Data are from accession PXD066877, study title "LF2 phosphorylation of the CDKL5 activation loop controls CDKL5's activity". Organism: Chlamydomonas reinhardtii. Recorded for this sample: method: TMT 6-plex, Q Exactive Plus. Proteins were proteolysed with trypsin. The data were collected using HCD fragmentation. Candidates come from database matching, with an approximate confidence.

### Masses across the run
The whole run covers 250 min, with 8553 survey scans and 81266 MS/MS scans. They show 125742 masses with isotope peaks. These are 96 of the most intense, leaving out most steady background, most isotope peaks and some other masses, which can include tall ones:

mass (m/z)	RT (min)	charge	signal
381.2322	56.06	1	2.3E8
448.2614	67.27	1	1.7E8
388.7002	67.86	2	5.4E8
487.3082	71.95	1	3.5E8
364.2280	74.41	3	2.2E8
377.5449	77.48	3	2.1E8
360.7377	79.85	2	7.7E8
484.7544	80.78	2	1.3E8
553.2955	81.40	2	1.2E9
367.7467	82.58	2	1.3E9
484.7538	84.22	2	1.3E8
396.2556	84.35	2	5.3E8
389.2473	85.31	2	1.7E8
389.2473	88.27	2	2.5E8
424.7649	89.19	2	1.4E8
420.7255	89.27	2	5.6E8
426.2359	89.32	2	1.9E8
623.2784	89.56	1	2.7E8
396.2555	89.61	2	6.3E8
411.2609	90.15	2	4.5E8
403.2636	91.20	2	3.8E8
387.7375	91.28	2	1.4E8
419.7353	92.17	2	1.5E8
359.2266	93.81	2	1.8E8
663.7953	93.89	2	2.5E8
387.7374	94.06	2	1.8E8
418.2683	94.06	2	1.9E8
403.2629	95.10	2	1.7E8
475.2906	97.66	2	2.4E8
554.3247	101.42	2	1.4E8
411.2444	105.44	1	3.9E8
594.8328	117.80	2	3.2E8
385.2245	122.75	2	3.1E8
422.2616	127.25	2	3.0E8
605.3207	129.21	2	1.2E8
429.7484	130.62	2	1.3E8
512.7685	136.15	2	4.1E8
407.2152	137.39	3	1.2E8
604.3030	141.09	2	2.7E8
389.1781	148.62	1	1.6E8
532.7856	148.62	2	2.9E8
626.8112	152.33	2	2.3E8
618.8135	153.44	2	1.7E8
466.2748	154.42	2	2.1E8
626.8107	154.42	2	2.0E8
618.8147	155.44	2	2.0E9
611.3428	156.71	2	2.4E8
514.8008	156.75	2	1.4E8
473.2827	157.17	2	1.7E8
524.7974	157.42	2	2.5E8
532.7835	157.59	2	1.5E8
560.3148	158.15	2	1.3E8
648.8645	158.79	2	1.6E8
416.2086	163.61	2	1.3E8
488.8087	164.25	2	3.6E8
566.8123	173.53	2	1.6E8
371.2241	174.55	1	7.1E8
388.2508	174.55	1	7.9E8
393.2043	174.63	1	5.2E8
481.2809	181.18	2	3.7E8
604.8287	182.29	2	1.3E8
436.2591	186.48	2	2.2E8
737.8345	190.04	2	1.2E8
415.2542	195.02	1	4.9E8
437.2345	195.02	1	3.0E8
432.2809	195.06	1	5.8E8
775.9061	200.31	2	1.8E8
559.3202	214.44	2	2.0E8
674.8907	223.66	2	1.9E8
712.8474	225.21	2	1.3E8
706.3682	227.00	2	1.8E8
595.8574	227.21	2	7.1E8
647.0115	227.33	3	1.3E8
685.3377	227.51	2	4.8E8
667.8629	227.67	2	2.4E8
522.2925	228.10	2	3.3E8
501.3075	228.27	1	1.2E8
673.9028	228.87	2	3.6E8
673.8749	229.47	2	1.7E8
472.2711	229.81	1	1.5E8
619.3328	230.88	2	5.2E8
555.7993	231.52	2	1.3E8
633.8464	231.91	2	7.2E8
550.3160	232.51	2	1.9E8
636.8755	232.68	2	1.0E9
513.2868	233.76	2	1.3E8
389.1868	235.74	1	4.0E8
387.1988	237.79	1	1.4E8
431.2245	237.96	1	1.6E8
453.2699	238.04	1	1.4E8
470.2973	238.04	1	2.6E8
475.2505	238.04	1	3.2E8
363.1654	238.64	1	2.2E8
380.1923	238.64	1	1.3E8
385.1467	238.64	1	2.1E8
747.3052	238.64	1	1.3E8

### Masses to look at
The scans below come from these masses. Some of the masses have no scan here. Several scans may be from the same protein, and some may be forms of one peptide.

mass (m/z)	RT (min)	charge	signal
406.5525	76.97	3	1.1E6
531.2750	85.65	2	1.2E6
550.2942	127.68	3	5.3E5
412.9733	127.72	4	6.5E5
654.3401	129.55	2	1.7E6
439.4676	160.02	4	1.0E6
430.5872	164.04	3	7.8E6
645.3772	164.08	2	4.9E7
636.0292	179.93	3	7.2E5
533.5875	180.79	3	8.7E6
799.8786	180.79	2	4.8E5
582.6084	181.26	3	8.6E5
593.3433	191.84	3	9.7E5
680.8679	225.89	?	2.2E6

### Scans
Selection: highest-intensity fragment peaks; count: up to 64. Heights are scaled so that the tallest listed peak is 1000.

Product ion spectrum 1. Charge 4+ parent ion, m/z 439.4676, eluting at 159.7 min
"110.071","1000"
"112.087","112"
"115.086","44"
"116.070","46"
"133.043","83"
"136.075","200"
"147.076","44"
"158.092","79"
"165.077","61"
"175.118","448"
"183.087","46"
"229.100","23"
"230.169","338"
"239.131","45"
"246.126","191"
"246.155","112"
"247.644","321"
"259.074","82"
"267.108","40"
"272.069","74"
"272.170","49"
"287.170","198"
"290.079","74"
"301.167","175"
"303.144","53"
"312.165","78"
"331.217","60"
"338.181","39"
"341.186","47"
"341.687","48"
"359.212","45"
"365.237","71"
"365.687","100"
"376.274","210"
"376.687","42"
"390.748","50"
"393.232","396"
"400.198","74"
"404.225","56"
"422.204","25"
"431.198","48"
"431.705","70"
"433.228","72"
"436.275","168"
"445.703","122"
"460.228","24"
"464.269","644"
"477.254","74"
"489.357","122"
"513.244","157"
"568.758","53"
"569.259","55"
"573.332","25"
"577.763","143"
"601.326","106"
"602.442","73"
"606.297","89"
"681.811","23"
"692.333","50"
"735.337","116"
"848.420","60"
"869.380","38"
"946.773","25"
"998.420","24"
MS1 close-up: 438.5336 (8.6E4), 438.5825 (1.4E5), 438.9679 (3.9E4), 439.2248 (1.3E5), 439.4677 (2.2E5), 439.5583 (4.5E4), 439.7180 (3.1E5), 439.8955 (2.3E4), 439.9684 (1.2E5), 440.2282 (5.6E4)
What it could be:
  (tmt)-YAHEC(cam)IEEYRR (prob. 0.99)
Source protein: Trichohyalin-plectin-homology domain-containing protein (CHLRE_02g078550v5, A0A2K3E0E3)
Fragment annotation: y1 at 175.12, y2 at 331.22, y3^2 at 247.64, y4^2 at 312.17, y5^2 at 376.69, y6^2 at 433.23, y7^2 at 513.24, y8^2 at 577.76, y9^3 at 431.20, y10^2 at 681.81, b1 at 393.23, b2 at 464.27, b3 at 601.33, b3^2 at 301.17, b4^2 at 365.69, b5^2 at 445.70, y1-NH3 at 158.09, y3-NH3 at 477.25, y3-NH3^2 at 239.13, y4-NH3 at 606.30, y5-NH3 at 735.34, y6-NH3 at 848.42, y8-H2O^2 at 568.76, a1 at 365.24, a2 at 436.28, a3 at 573.33, int(HE) at 267.11, int(EC(cam)-H2O) at 272.07, int(EC(cam)) at 290.08, H immonium at 110.07, R-NH3 immonium at 112.09, C(cam) immonium at 133.04, Y immonium at 136.08, intact tag at 230.17, y8-H2O^2 iso1 at 569.26

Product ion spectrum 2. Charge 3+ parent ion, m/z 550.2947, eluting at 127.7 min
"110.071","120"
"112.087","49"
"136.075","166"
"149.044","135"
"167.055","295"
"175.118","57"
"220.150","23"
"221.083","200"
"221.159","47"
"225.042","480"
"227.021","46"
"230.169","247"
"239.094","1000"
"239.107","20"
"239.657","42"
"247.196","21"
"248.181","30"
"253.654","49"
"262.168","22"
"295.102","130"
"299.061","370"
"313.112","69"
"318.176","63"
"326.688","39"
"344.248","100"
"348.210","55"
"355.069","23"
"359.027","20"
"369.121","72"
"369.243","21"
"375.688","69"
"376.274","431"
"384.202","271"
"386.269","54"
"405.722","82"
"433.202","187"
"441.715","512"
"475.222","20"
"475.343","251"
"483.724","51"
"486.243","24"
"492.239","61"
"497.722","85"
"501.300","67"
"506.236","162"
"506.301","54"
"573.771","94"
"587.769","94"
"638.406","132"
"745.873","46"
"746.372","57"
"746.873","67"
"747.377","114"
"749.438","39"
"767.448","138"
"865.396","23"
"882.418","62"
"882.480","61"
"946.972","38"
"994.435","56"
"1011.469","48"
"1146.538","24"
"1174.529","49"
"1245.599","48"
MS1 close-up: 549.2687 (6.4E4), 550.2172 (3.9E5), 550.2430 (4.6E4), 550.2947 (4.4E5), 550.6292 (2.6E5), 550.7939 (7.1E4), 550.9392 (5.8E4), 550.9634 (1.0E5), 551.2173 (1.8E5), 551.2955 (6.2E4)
What it could be:
  (tmt)-RHEDDEYVK(tmt) (prob. 0.99)
Source protein: Transmembrane protein (CHLRE_08g358850v5, A0A2K3DGD1)
Fragment annotation: y1 at 376.27, y2 at 475.34, y3 at 638.41, y4 at 767.45, y5 at 882.48, b1 at 386.27, b2^2 at 262.17, b3^2 at 326.69, b4^2 at 384.20, b5 at 882.42, b5^2 at 441.72, b6 at 1011.47, b6^2 at 506.24, b7 at 1174.53, b7^2 at 587.77, y4-H2O at 749.44, y8-H2O at 1245.60, b2-NH3 at 506.30, b2-NH3^2 at 253.65, b3-NH3^2 at 318.18, b4-NH3^2 at 375.69, b5-NH3 at 865.40, b5-NH3^2 at 433.20, b6-NH3 at 994.44, b6-NH3^2 at 497.72, a7 at 1146.54, H immonium at 110.07, R-NH3 immonium at 112.09, Y immonium at 136.08, intact tag at 230.17

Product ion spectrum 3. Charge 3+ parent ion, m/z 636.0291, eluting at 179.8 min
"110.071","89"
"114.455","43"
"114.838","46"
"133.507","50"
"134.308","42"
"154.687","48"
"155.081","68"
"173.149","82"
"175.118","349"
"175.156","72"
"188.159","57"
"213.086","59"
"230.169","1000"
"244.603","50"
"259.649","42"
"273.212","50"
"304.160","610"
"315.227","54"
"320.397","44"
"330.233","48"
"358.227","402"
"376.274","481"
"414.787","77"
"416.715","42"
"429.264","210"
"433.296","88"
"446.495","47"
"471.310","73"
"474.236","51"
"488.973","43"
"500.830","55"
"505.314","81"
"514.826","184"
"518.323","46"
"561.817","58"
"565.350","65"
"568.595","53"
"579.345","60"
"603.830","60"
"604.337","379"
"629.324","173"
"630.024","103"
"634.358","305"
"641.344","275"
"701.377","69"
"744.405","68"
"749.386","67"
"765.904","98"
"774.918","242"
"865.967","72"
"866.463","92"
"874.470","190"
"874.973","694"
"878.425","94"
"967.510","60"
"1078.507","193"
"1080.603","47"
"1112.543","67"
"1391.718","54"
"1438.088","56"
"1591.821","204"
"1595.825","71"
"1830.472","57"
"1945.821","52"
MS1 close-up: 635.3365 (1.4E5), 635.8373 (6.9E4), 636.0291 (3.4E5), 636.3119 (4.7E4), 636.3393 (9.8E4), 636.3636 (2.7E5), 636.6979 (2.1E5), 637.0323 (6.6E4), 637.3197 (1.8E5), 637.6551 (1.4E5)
What it could be:
  (tmt)-QLK(tmt)AEEDEEK(tmt) (prob. 0.99)
Source protein: Trichohyalin-plectin-homology domain-containing protein (CHLRE_02g078550v5, A0A2K3E0E3)
Fragment annotation: y1 at 376.27, y2 at 505.31, y3 at 634.36, y4 at 749.39, y5 at 878.43, y7 at 1078.51, y9^2 at 774.92, b1 at 358.23, b2 at 471.31, b3^2 at 414.79, b5^2 at 514.83, b6^2 at 579.35, b8^2 at 701.38, b9^2 at 765.90, a1 at 330.23, p-H2O^3 at 630.02, intact tag at 230.17

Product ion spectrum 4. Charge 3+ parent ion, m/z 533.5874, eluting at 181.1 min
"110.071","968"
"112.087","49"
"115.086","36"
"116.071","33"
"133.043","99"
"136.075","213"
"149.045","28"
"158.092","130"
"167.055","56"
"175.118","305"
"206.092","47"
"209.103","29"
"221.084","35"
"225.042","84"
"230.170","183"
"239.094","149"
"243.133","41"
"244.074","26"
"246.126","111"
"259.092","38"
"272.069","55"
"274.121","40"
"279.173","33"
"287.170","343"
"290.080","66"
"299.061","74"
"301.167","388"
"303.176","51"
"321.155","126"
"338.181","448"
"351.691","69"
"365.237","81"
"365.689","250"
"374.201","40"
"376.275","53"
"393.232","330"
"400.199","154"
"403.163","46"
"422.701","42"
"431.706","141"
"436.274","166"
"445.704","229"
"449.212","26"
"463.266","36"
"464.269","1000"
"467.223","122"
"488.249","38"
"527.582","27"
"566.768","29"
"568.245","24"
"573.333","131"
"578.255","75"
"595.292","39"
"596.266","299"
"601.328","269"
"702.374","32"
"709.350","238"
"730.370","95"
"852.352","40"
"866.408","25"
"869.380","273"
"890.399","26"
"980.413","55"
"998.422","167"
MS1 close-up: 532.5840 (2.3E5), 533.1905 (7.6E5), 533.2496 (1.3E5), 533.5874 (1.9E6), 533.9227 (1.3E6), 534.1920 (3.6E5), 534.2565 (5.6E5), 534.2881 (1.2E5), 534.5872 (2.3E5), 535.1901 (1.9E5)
Relative to scan 1, the neutral mass is about 156.10 Da lighter. Shared peaks include scan 1's b1, b2, b3, b3^2, b4^2, b5^2 and y1.
What it could be:
  (tmt)-YAHEC(cam)IEEYR (prob. 0.99)
Source protein: Trichohyalin-plectin-homology domain-containing protein (CHLRE_02g078550v5, A0A2K3E0E3)
Fragment annotation: y1 at 175.12, y2 at 338.18, y3 at 467.22, y4 at 596.27, y5 at 709.35, y6 at 869.38, y7 at 998.42, y8^2 at 568.25, b1 at 393.23, b2 at 464.27, b3 at 601.33, b3^2 at 301.17, b4 at 730.37, b4^2 at 365.69, b5 at 890.40, b5^2 at 445.70, b7^2 at 566.77, y1-NH3 at 158.09, y2-NH3 at 321.16, y3-H2O at 449.21, y4-H2O at 578.26, y6-NH3 at 852.35, y7-H2O at 980.41, a1 at 365.24, a2 at 436.27, a3 at 573.33, a4 at 702.37, p-H2O^3 at 527.58, int(AH) at 209.10, int(IE) at 243.13, int(C(cam)I-CO) at 246.13, int(EE) at 259.09, int(EC(cam)-H2O) at 272.07, int(C(cam)I) at 274.12, int(EC(cam)) at 290.08, int(EC(cam)I) at 403.16, H immonium at 110.07, R-NH3 immonium at 112.09, C(cam) immonium at 133.04, Y immonium at 136.08, intact tag at 230.17

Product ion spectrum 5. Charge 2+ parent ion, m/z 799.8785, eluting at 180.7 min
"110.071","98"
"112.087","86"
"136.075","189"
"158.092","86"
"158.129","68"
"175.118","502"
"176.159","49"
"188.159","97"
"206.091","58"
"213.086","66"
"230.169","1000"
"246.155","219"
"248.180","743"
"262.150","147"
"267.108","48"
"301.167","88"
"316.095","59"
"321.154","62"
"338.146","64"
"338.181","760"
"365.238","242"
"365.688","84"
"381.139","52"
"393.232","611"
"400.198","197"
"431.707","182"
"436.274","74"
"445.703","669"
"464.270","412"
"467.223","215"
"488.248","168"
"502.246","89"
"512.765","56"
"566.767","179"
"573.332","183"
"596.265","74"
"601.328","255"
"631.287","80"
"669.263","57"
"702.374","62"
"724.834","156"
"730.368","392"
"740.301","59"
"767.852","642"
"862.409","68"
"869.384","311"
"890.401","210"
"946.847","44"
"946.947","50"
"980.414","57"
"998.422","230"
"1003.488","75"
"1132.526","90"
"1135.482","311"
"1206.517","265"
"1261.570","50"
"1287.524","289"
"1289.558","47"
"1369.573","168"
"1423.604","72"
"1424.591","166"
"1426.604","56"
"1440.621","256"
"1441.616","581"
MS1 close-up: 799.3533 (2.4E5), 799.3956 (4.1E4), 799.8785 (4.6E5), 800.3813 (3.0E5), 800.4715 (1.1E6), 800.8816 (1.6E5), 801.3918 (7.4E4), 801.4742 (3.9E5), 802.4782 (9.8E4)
The same neutral mass as scan 4, in a different charge state and at about the same time. The peaks in common include scan 4's b5^2, b7^2, y1, y2, y3, y4, y6 and y7.
What it could be:
  (tmt)-YAHEC(cam)IEEYR (prob. 0.99)
Source protein: Trichohyalin-plectin-homology domain-containing protein (CHLRE_02g078550v5, A0A2K3E0E3)
Fragment annotation: y1 at 175.12, y2 at 338.18, y3 at 467.22, y4 at 596.27, y6 at 869.38, y7 at 998.42, y8 at 1135.48, y9 at 1206.52, b1 at 393.23, b2 at 464.27, b3 at 601.33, b4 at 730.37, b5 at 890.40, b5^2 at 445.70, b6 at 1003.49, b6^2 at 502.25, b7 at 1132.53, b7^2 at 566.77, b8 at 1261.57, b8^2 at 631.29, y1-NH3 at 158.09, y2-NH3 at 321.15, y7-H2O at 980.41, a1 at 365.24, a2 at 436.27, a3 at 573.33, a4 at 702.37, a5 at 862.41, int(HE) at 267.11, int(AHE) at 338.15, H immonium at 110.07, R-NH3 immonium at 112.09, Y immonium at 136.08, intact tag at 230.17

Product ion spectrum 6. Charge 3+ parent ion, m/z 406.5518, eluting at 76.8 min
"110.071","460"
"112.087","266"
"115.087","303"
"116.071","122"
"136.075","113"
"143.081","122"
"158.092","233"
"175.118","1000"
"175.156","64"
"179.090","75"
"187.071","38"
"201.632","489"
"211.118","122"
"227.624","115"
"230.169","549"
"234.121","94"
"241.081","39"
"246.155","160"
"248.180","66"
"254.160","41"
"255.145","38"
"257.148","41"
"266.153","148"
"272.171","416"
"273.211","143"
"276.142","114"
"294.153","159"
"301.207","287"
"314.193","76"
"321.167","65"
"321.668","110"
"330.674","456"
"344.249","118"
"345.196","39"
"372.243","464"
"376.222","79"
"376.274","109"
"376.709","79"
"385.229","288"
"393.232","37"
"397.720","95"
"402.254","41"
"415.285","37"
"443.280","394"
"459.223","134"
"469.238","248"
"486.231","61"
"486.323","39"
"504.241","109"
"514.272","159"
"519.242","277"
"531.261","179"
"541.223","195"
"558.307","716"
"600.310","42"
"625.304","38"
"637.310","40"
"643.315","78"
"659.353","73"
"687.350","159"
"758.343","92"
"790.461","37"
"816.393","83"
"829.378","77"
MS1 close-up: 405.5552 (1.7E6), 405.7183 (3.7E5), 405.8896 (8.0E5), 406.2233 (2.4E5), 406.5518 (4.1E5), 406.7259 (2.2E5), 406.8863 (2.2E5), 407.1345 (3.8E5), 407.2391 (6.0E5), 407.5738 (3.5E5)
What it could be:
  (tmt)-AAADEEARR (prob. 0.99)
Source protein: Trichohyalin-plectin-homology domain-containing protein (CHLRE_02g078550v5, A0A2K3E0E3)
Fragment annotation: y1 at 175.12, y3 at 402.25, y3^2 at 201.63, y4^2 at 266.15, y5^2 at 330.67, y8^2 at 459.22, b1 at 301.21, b2 at 372.24, b3 at 443.28, b4 at 558.31, b5 at 687.35, b6 at 816.39, y1-NH3 at 158.09, y2-NH3 at 314.19, y3-NH3 at 385.23, y4-NH3 at 514.27, y4-H2O^2 at 257.15, y5-NH3 at 643.32, y5-H2O^2 at 321.67, y6-NH3 at 758.34, y7-NH3 at 829.38, a1 at 273.21, a2 at 344.25, a3 at 415.29, a5 at 659.35, int(AA-CO) at 115.09, int(AA) at 143.08, int(AD) at 187.07, int(EEAR) at 486.23, R-NH3 immonium at 112.09, intact tag at 230.17

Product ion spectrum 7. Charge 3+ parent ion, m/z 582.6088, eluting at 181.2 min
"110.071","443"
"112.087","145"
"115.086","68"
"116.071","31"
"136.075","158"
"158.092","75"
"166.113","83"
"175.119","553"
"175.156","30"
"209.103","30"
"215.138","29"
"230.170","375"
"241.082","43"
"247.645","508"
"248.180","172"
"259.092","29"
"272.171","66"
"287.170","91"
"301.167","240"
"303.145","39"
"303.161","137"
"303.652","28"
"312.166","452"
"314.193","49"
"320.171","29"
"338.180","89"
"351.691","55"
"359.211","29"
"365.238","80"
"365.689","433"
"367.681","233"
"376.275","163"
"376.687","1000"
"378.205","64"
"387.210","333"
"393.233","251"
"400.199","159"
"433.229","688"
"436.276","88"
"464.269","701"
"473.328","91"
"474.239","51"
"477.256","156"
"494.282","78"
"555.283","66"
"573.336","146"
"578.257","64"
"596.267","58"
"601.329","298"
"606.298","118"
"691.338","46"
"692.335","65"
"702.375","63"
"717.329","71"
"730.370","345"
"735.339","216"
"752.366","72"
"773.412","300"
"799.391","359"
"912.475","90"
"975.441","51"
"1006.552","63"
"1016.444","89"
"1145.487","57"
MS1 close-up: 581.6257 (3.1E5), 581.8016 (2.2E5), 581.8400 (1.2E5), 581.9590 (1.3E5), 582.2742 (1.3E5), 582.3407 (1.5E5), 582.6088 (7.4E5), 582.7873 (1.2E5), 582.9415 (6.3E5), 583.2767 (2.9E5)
Compared with scan 1, this peptide measures about 9.04 Da lighter. Shared peaks include that scan's b3, b3^2, b4^2, y1, y3^2, y4^2, y5^2 and y6^2.
What it could be:
  (tmt)-YAHEC(triox)IEEYRR (prob. 0.90)
Source protein: Trichohyalin-plectin-homology domain-containing protein (CHLRE_02g078550v5, A0A2K3E0E3)
Fragment annotation: y1 at 175.12, y2^2 at 166.11, y3 at 494.28, y3^2 at 247.65, y4^2 at 312.17, y5 at 752.37, y5^2 at 376.69, y6^2 at 433.23, y7 at 1016.44, y8 at 1145.49, b1 at 393.23, b2 at 464.27, b3 at 601.33, b3^2 at 301.17, b4 at 730.37, b4^2 at 365.69, y1-NH3 at 158.09, y2-NH3 at 314.19, y3-NH3 at 477.26, y4-NH3 at 606.30, y4-H2O^2 at 303.16, y4-NH3^2 at 303.65, y5-NH3 at 735.34, y5-H2O^2 at 367.68, a1 at 365.24, a2 at 436.28, a3 at 573.34, a4 at 702.38, int(AH) at 209.10, int(EE-H2O) at 241.08, int(EE) at 259.09, int(YR) at 320.17, int(EEYR) at 578.26, H immonium at 110.07, R-NH3 immonium at 112.09, Y immonium at 136.08, intact tag at 230.17

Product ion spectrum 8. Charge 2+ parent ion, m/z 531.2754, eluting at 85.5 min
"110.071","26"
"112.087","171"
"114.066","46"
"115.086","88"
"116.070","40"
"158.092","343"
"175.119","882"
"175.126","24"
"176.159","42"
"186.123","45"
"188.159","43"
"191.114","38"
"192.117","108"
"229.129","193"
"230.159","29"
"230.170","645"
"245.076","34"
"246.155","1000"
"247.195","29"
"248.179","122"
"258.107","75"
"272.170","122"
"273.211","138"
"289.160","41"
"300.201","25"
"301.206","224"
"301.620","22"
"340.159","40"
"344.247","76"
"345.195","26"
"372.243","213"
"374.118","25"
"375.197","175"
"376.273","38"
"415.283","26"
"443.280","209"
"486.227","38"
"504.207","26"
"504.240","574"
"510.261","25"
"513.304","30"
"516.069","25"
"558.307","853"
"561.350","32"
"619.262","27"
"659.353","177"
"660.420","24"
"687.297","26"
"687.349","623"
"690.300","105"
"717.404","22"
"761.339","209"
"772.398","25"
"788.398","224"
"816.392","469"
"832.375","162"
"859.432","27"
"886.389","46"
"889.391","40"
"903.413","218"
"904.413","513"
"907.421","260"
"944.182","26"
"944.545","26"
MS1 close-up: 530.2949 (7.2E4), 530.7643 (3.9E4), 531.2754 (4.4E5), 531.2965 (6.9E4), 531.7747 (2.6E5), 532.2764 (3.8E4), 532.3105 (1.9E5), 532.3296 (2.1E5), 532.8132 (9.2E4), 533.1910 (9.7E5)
Against scan 6, this peptide measures about 156.10 Da lighter. The peaks in common include that scan's b1, b2, b3, b4, b5, b6 and y1. Moved by the same mass: scan 6's y3 to 246.16 (y2 here).
What it could be:
  (tmt)-AAADEEAR (prob. 0.98)
Source protein: Trichohyalin-plectin-homology domain-containing protein (CHLRE_02g078550v5, A0A2K3E0E3)
Fragment annotation: y1 at 175.12, y2 at 246.16, y3 at 375.20, y4 at 504.24, y5 at 619.26, y6 at 690.30, y7 at 761.34, b1 at 301.21, b2 at 372.24, b3 at 443.28, b4 at 558.31, b5 at 687.35, b6 at 816.39, y1-NH3 at 158.09, y2-NH3 at 229.13, y4-H2O at 486.23, y5-NH3^2 at 301.62, a1 at 273.21, a2 at 344.25, a3 at 415.28, a5 at 659.35, a6 at 788.40, int(DE) at 245.08, int(AAD) at 258.11, int(DEE) at 374.12, R-NH3 immonium at 112.09, intact tag at 230.17

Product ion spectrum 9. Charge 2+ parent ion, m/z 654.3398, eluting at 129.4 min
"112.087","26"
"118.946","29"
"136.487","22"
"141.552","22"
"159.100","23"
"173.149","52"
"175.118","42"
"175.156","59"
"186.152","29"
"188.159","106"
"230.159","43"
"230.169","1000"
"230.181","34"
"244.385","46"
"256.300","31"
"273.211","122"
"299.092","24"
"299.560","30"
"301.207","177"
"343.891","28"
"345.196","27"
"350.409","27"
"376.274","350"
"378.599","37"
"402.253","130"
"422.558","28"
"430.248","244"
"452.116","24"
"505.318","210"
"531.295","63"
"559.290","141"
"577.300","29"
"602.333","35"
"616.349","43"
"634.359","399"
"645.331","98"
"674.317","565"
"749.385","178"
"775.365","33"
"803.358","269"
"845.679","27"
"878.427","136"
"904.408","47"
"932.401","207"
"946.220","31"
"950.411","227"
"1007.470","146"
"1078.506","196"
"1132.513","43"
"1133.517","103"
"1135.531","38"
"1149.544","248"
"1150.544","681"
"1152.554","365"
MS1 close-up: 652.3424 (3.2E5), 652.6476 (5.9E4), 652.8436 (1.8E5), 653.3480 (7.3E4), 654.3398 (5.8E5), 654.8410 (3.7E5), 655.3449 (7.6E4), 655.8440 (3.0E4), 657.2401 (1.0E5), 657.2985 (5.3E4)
Compared with scan 3, this peptide measures about 598.40 Da lighter. Shared peaks include that scan's y1, y2, y3, y4 and y5.
What it could be:
  (tmt)-AEEDEEK(tmt) (prob. 0.99)
Source protein: Trichohyalin-plectin-homology domain-containing protein (CHLRE_02g078550v5, A0A2K3E0E3)
Fragment annotation: y1 at 376.27, y2 at 505.32, y3 at 634.36, y4 at 749.39, y5 at 878.43, y6 at 1007.47, b1 at 301.21, b2 at 430.25, b3 at 559.29, b4 at 674.32, b5 at 803.36, b6 at 932.40, y3-H2O at 616.35, a1 at 273.21, a2 at 402.25, a3 at 531.30, a5 at 775.37, a6 at 904.41, p-H2O^2 at 645.33, intact tag at 230.17

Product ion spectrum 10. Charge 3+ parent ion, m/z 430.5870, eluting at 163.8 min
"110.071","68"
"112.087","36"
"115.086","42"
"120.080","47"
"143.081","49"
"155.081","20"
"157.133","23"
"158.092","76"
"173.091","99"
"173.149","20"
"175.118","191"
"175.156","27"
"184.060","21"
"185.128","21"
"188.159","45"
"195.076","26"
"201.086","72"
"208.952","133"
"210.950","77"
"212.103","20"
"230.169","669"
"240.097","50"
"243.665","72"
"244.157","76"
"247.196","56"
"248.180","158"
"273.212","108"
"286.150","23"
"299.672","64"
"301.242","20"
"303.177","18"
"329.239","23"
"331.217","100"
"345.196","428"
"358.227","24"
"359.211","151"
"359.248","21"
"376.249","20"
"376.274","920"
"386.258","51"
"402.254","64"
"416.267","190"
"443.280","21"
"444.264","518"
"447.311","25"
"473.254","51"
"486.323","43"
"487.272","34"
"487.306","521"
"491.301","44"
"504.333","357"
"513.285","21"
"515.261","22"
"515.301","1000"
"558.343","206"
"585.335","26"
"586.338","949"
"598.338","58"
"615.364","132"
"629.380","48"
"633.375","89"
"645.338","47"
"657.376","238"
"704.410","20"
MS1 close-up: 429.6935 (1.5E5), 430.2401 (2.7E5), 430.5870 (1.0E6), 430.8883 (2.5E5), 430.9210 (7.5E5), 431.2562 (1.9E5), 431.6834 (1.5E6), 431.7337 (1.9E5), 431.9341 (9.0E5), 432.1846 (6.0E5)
What it could be:
  (tmt)-DVAAAEQK(tmt) (prob. 0.99)
Source protein: Trichohyalin-plectin-homology domain-containing protein (CHLRE_02g078550v5, A0A2K3E0E3)
Fragment annotation: y1 at 376.27, y2 at 504.33, y3 at 633.38, y4 at 704.41, b1 at 345.20, b2 at 444.26, b3 at 515.30, b4 at 586.34, b5 at 657.38, y1-NH3 at 359.25, y2-H2O at 486.32, y2-NH3^2 at 244.16, y3-H2O at 615.36, a2 at 416.27, a3 at 487.31, a4 at 558.34, a5 at 629.38, int(AA-CO) at 115.09, int(AA) at 143.08, int(AE-CO) at 173.09, int(AE) at 201.09, intact tag at 230.17

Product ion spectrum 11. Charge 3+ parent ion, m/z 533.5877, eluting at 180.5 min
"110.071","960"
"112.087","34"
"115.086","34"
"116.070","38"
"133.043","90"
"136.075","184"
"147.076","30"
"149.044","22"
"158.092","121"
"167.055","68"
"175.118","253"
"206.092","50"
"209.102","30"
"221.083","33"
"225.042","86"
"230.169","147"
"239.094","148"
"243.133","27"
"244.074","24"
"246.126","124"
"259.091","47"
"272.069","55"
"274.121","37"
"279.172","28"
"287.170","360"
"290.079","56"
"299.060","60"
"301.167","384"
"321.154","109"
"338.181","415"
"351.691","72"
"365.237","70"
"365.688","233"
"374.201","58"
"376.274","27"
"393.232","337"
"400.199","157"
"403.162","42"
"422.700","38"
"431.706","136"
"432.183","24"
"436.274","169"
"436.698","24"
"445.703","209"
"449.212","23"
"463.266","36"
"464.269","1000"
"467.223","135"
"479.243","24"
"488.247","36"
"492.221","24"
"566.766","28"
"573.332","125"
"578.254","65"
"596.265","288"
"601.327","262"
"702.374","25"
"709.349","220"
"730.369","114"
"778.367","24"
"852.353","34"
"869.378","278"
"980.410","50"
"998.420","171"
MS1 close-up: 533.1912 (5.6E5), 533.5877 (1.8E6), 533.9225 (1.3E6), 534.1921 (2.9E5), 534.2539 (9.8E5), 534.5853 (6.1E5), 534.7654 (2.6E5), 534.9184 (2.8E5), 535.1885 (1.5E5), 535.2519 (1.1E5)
Same precursor as scan 4. Shared peaks include that scan's b7^2, y1, y2, y3, y4, y5, y6 and y7.
What it could be:
  (tmt)-YAHEC(cam)IEEYR (prob. 0.99)
Source protein: Trichohyalin-plectin-homology domain-containing protein (CHLRE_02g078550v5, A0A2K3E0E3)
Fragment annotation: y1 at 175.12, y2 at 338.18, y3 at 467.22, y4 at 596.27, y5 at 709.35, y6 at 869.38, y7 at 998.42, b1 at 393.23, b2 at 464.27, b3 at 601.33, b3^2 at 301.17, b4 at 730.37, b4^2 at 365.69, b5^2 at 445.70, b7^2 at 566.77, y1-NH3 at 158.09, y2-NH3 at 321.15, y3-H2O at 449.21, y4-H2O at 578.25, y6-NH3 at 852.35, y7-H2O at 980.41, b5-H2O^2 at 436.70, a1 at 365.24, a2 at 436.27, a3 at 573.33, a4 at 702.37, int(AH) at 209.10, int(IE) at 243.13, int(C(cam)I-CO) at 246.13, int(EE) at 259.09, int(EC(cam)-H2O) at 272.07, int(C(cam)I) at 274.12, int(EC(cam)) at 290.08, int(EC(cam)I) at 403.16, H immonium at 110.07, R-NH3 immonium at 112.09, C(cam) immonium at 133.04, Y immonium at 136.08, intact tag at 230.17

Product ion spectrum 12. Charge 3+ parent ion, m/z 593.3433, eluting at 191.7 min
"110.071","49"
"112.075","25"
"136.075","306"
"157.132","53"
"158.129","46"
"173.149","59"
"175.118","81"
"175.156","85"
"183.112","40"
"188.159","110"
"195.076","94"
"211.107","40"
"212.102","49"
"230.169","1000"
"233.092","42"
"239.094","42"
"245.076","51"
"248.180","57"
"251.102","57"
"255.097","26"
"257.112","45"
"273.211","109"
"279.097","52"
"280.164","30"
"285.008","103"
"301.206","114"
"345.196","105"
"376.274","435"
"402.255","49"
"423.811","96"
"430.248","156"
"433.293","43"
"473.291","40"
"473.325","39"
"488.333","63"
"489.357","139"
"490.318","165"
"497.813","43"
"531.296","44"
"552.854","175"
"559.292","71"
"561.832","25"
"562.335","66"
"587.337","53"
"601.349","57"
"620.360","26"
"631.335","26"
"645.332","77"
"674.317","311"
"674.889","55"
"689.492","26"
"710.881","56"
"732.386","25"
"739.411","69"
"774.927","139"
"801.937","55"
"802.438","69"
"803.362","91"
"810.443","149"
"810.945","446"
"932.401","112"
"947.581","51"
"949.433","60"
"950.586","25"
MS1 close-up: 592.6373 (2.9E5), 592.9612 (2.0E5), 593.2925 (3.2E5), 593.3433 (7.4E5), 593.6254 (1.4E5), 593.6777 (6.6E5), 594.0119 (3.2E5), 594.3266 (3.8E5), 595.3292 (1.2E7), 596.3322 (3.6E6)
Against scan 9, this peptide measures about 470.34 Da heavier. The peaks in common include that scan's b1, b2, b3, b4, b5, b6 and y1.
What it could be:
  (tmt)-AEEDEEK(tmt)LK(tmt) (prob. 0.99)
Source protein: Trichohyalin-plectin-homology domain-containing protein (CHLRE_02g078550v5, A0A2K3E0E3)
Fragment annotation: y1 at 376.27, y2 at 489.36, y3^2 at 423.81, y4^2 at 488.33, y5^2 at 552.85, y7^2 at 674.89, y8^2 at 739.41, b1 at 301.21, b2 at 430.25, b3 at 559.29, b4 at 674.32, b5 at 803.36, b6 at 932.40, b7^2 at 645.33, a1 at 273.21, a2 at 402.26, a3 at 531.30, p-H2O^3 at 587.34, intact tag at 230.17

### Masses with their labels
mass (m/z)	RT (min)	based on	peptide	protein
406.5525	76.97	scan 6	(tmt)-AAADEEARR	Trichohyalin-plectin-homology domain-containing protein (A0A2K3E0E3)
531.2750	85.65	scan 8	(tmt)-AAADEEAR	Trichohyalin-plectin-homology domain-containing protein (A0A2K3E0E3)
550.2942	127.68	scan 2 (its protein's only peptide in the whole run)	(tmt)-RHEDDEYVK(tmt)	Transmembrane protein (A0A2K3DGD1) (rests on one peptide)
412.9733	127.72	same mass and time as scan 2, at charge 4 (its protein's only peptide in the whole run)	(tmt)-RHEDDEYVK(tmt)	Transmembrane protein (A0A2K3DGD1) (rests on one peptide)
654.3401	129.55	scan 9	(tmt)-AEEDEEK(tmt)	Trichohyalin-plectin-homology domain-containing protein (A0A2K3E0E3)
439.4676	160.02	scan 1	(tmt)-YAHEC(cam)IEEYRR	Trichohyalin-plectin-homology domain-containing protein (A0A2K3E0E3)
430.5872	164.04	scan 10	(tmt)-DVAAAEQK(tmt)	Trichohyalin-plectin-homology domain-containing protein (A0A2K3E0E3)
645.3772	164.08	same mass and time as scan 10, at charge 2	(tmt)-DVAAAEQK(tmt)	Trichohyalin-plectin-homology domain-containing protein (A0A2K3E0E3)
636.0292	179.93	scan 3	(tmt)-QLK(tmt)AEEDEEK(tmt)	Trichohyalin-plectin-homology domain-containing protein (A0A2K3E0E3)
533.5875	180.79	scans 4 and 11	(tmt)-YAHEC(cam)IEEYR	Trichohyalin-plectin-homology domain-containing protein (A0A2K3E0E3)
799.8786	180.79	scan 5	(tmt)-YAHEC(cam)IEEYR	Trichohyalin-plectin-homology domain-containing protein (A0A2K3E0E3)
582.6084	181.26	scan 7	(tmt)-YAHEC(triox)IEEYRR	Trichohyalin-plectin-homology domain-containing protein (A0A2K3E0E3)
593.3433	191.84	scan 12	(tmt)-AEEDEEK(tmt)LK(tmt)	Trichohyalin-plectin-homology domain-containing protein (A0A2K3E0E3)
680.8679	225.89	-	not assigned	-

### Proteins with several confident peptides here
- Scans 1, 3, 4, 5, 6, 7, 8, 9, 10, 11 and 12: 8 peptides of Trichohyalin-plectin-homology domain-containing protein (CHLRE_02g078550v5, A0A2K3E0E3). These scans cover residues 307-323, 368-379 and 430-440 of its 462 residues.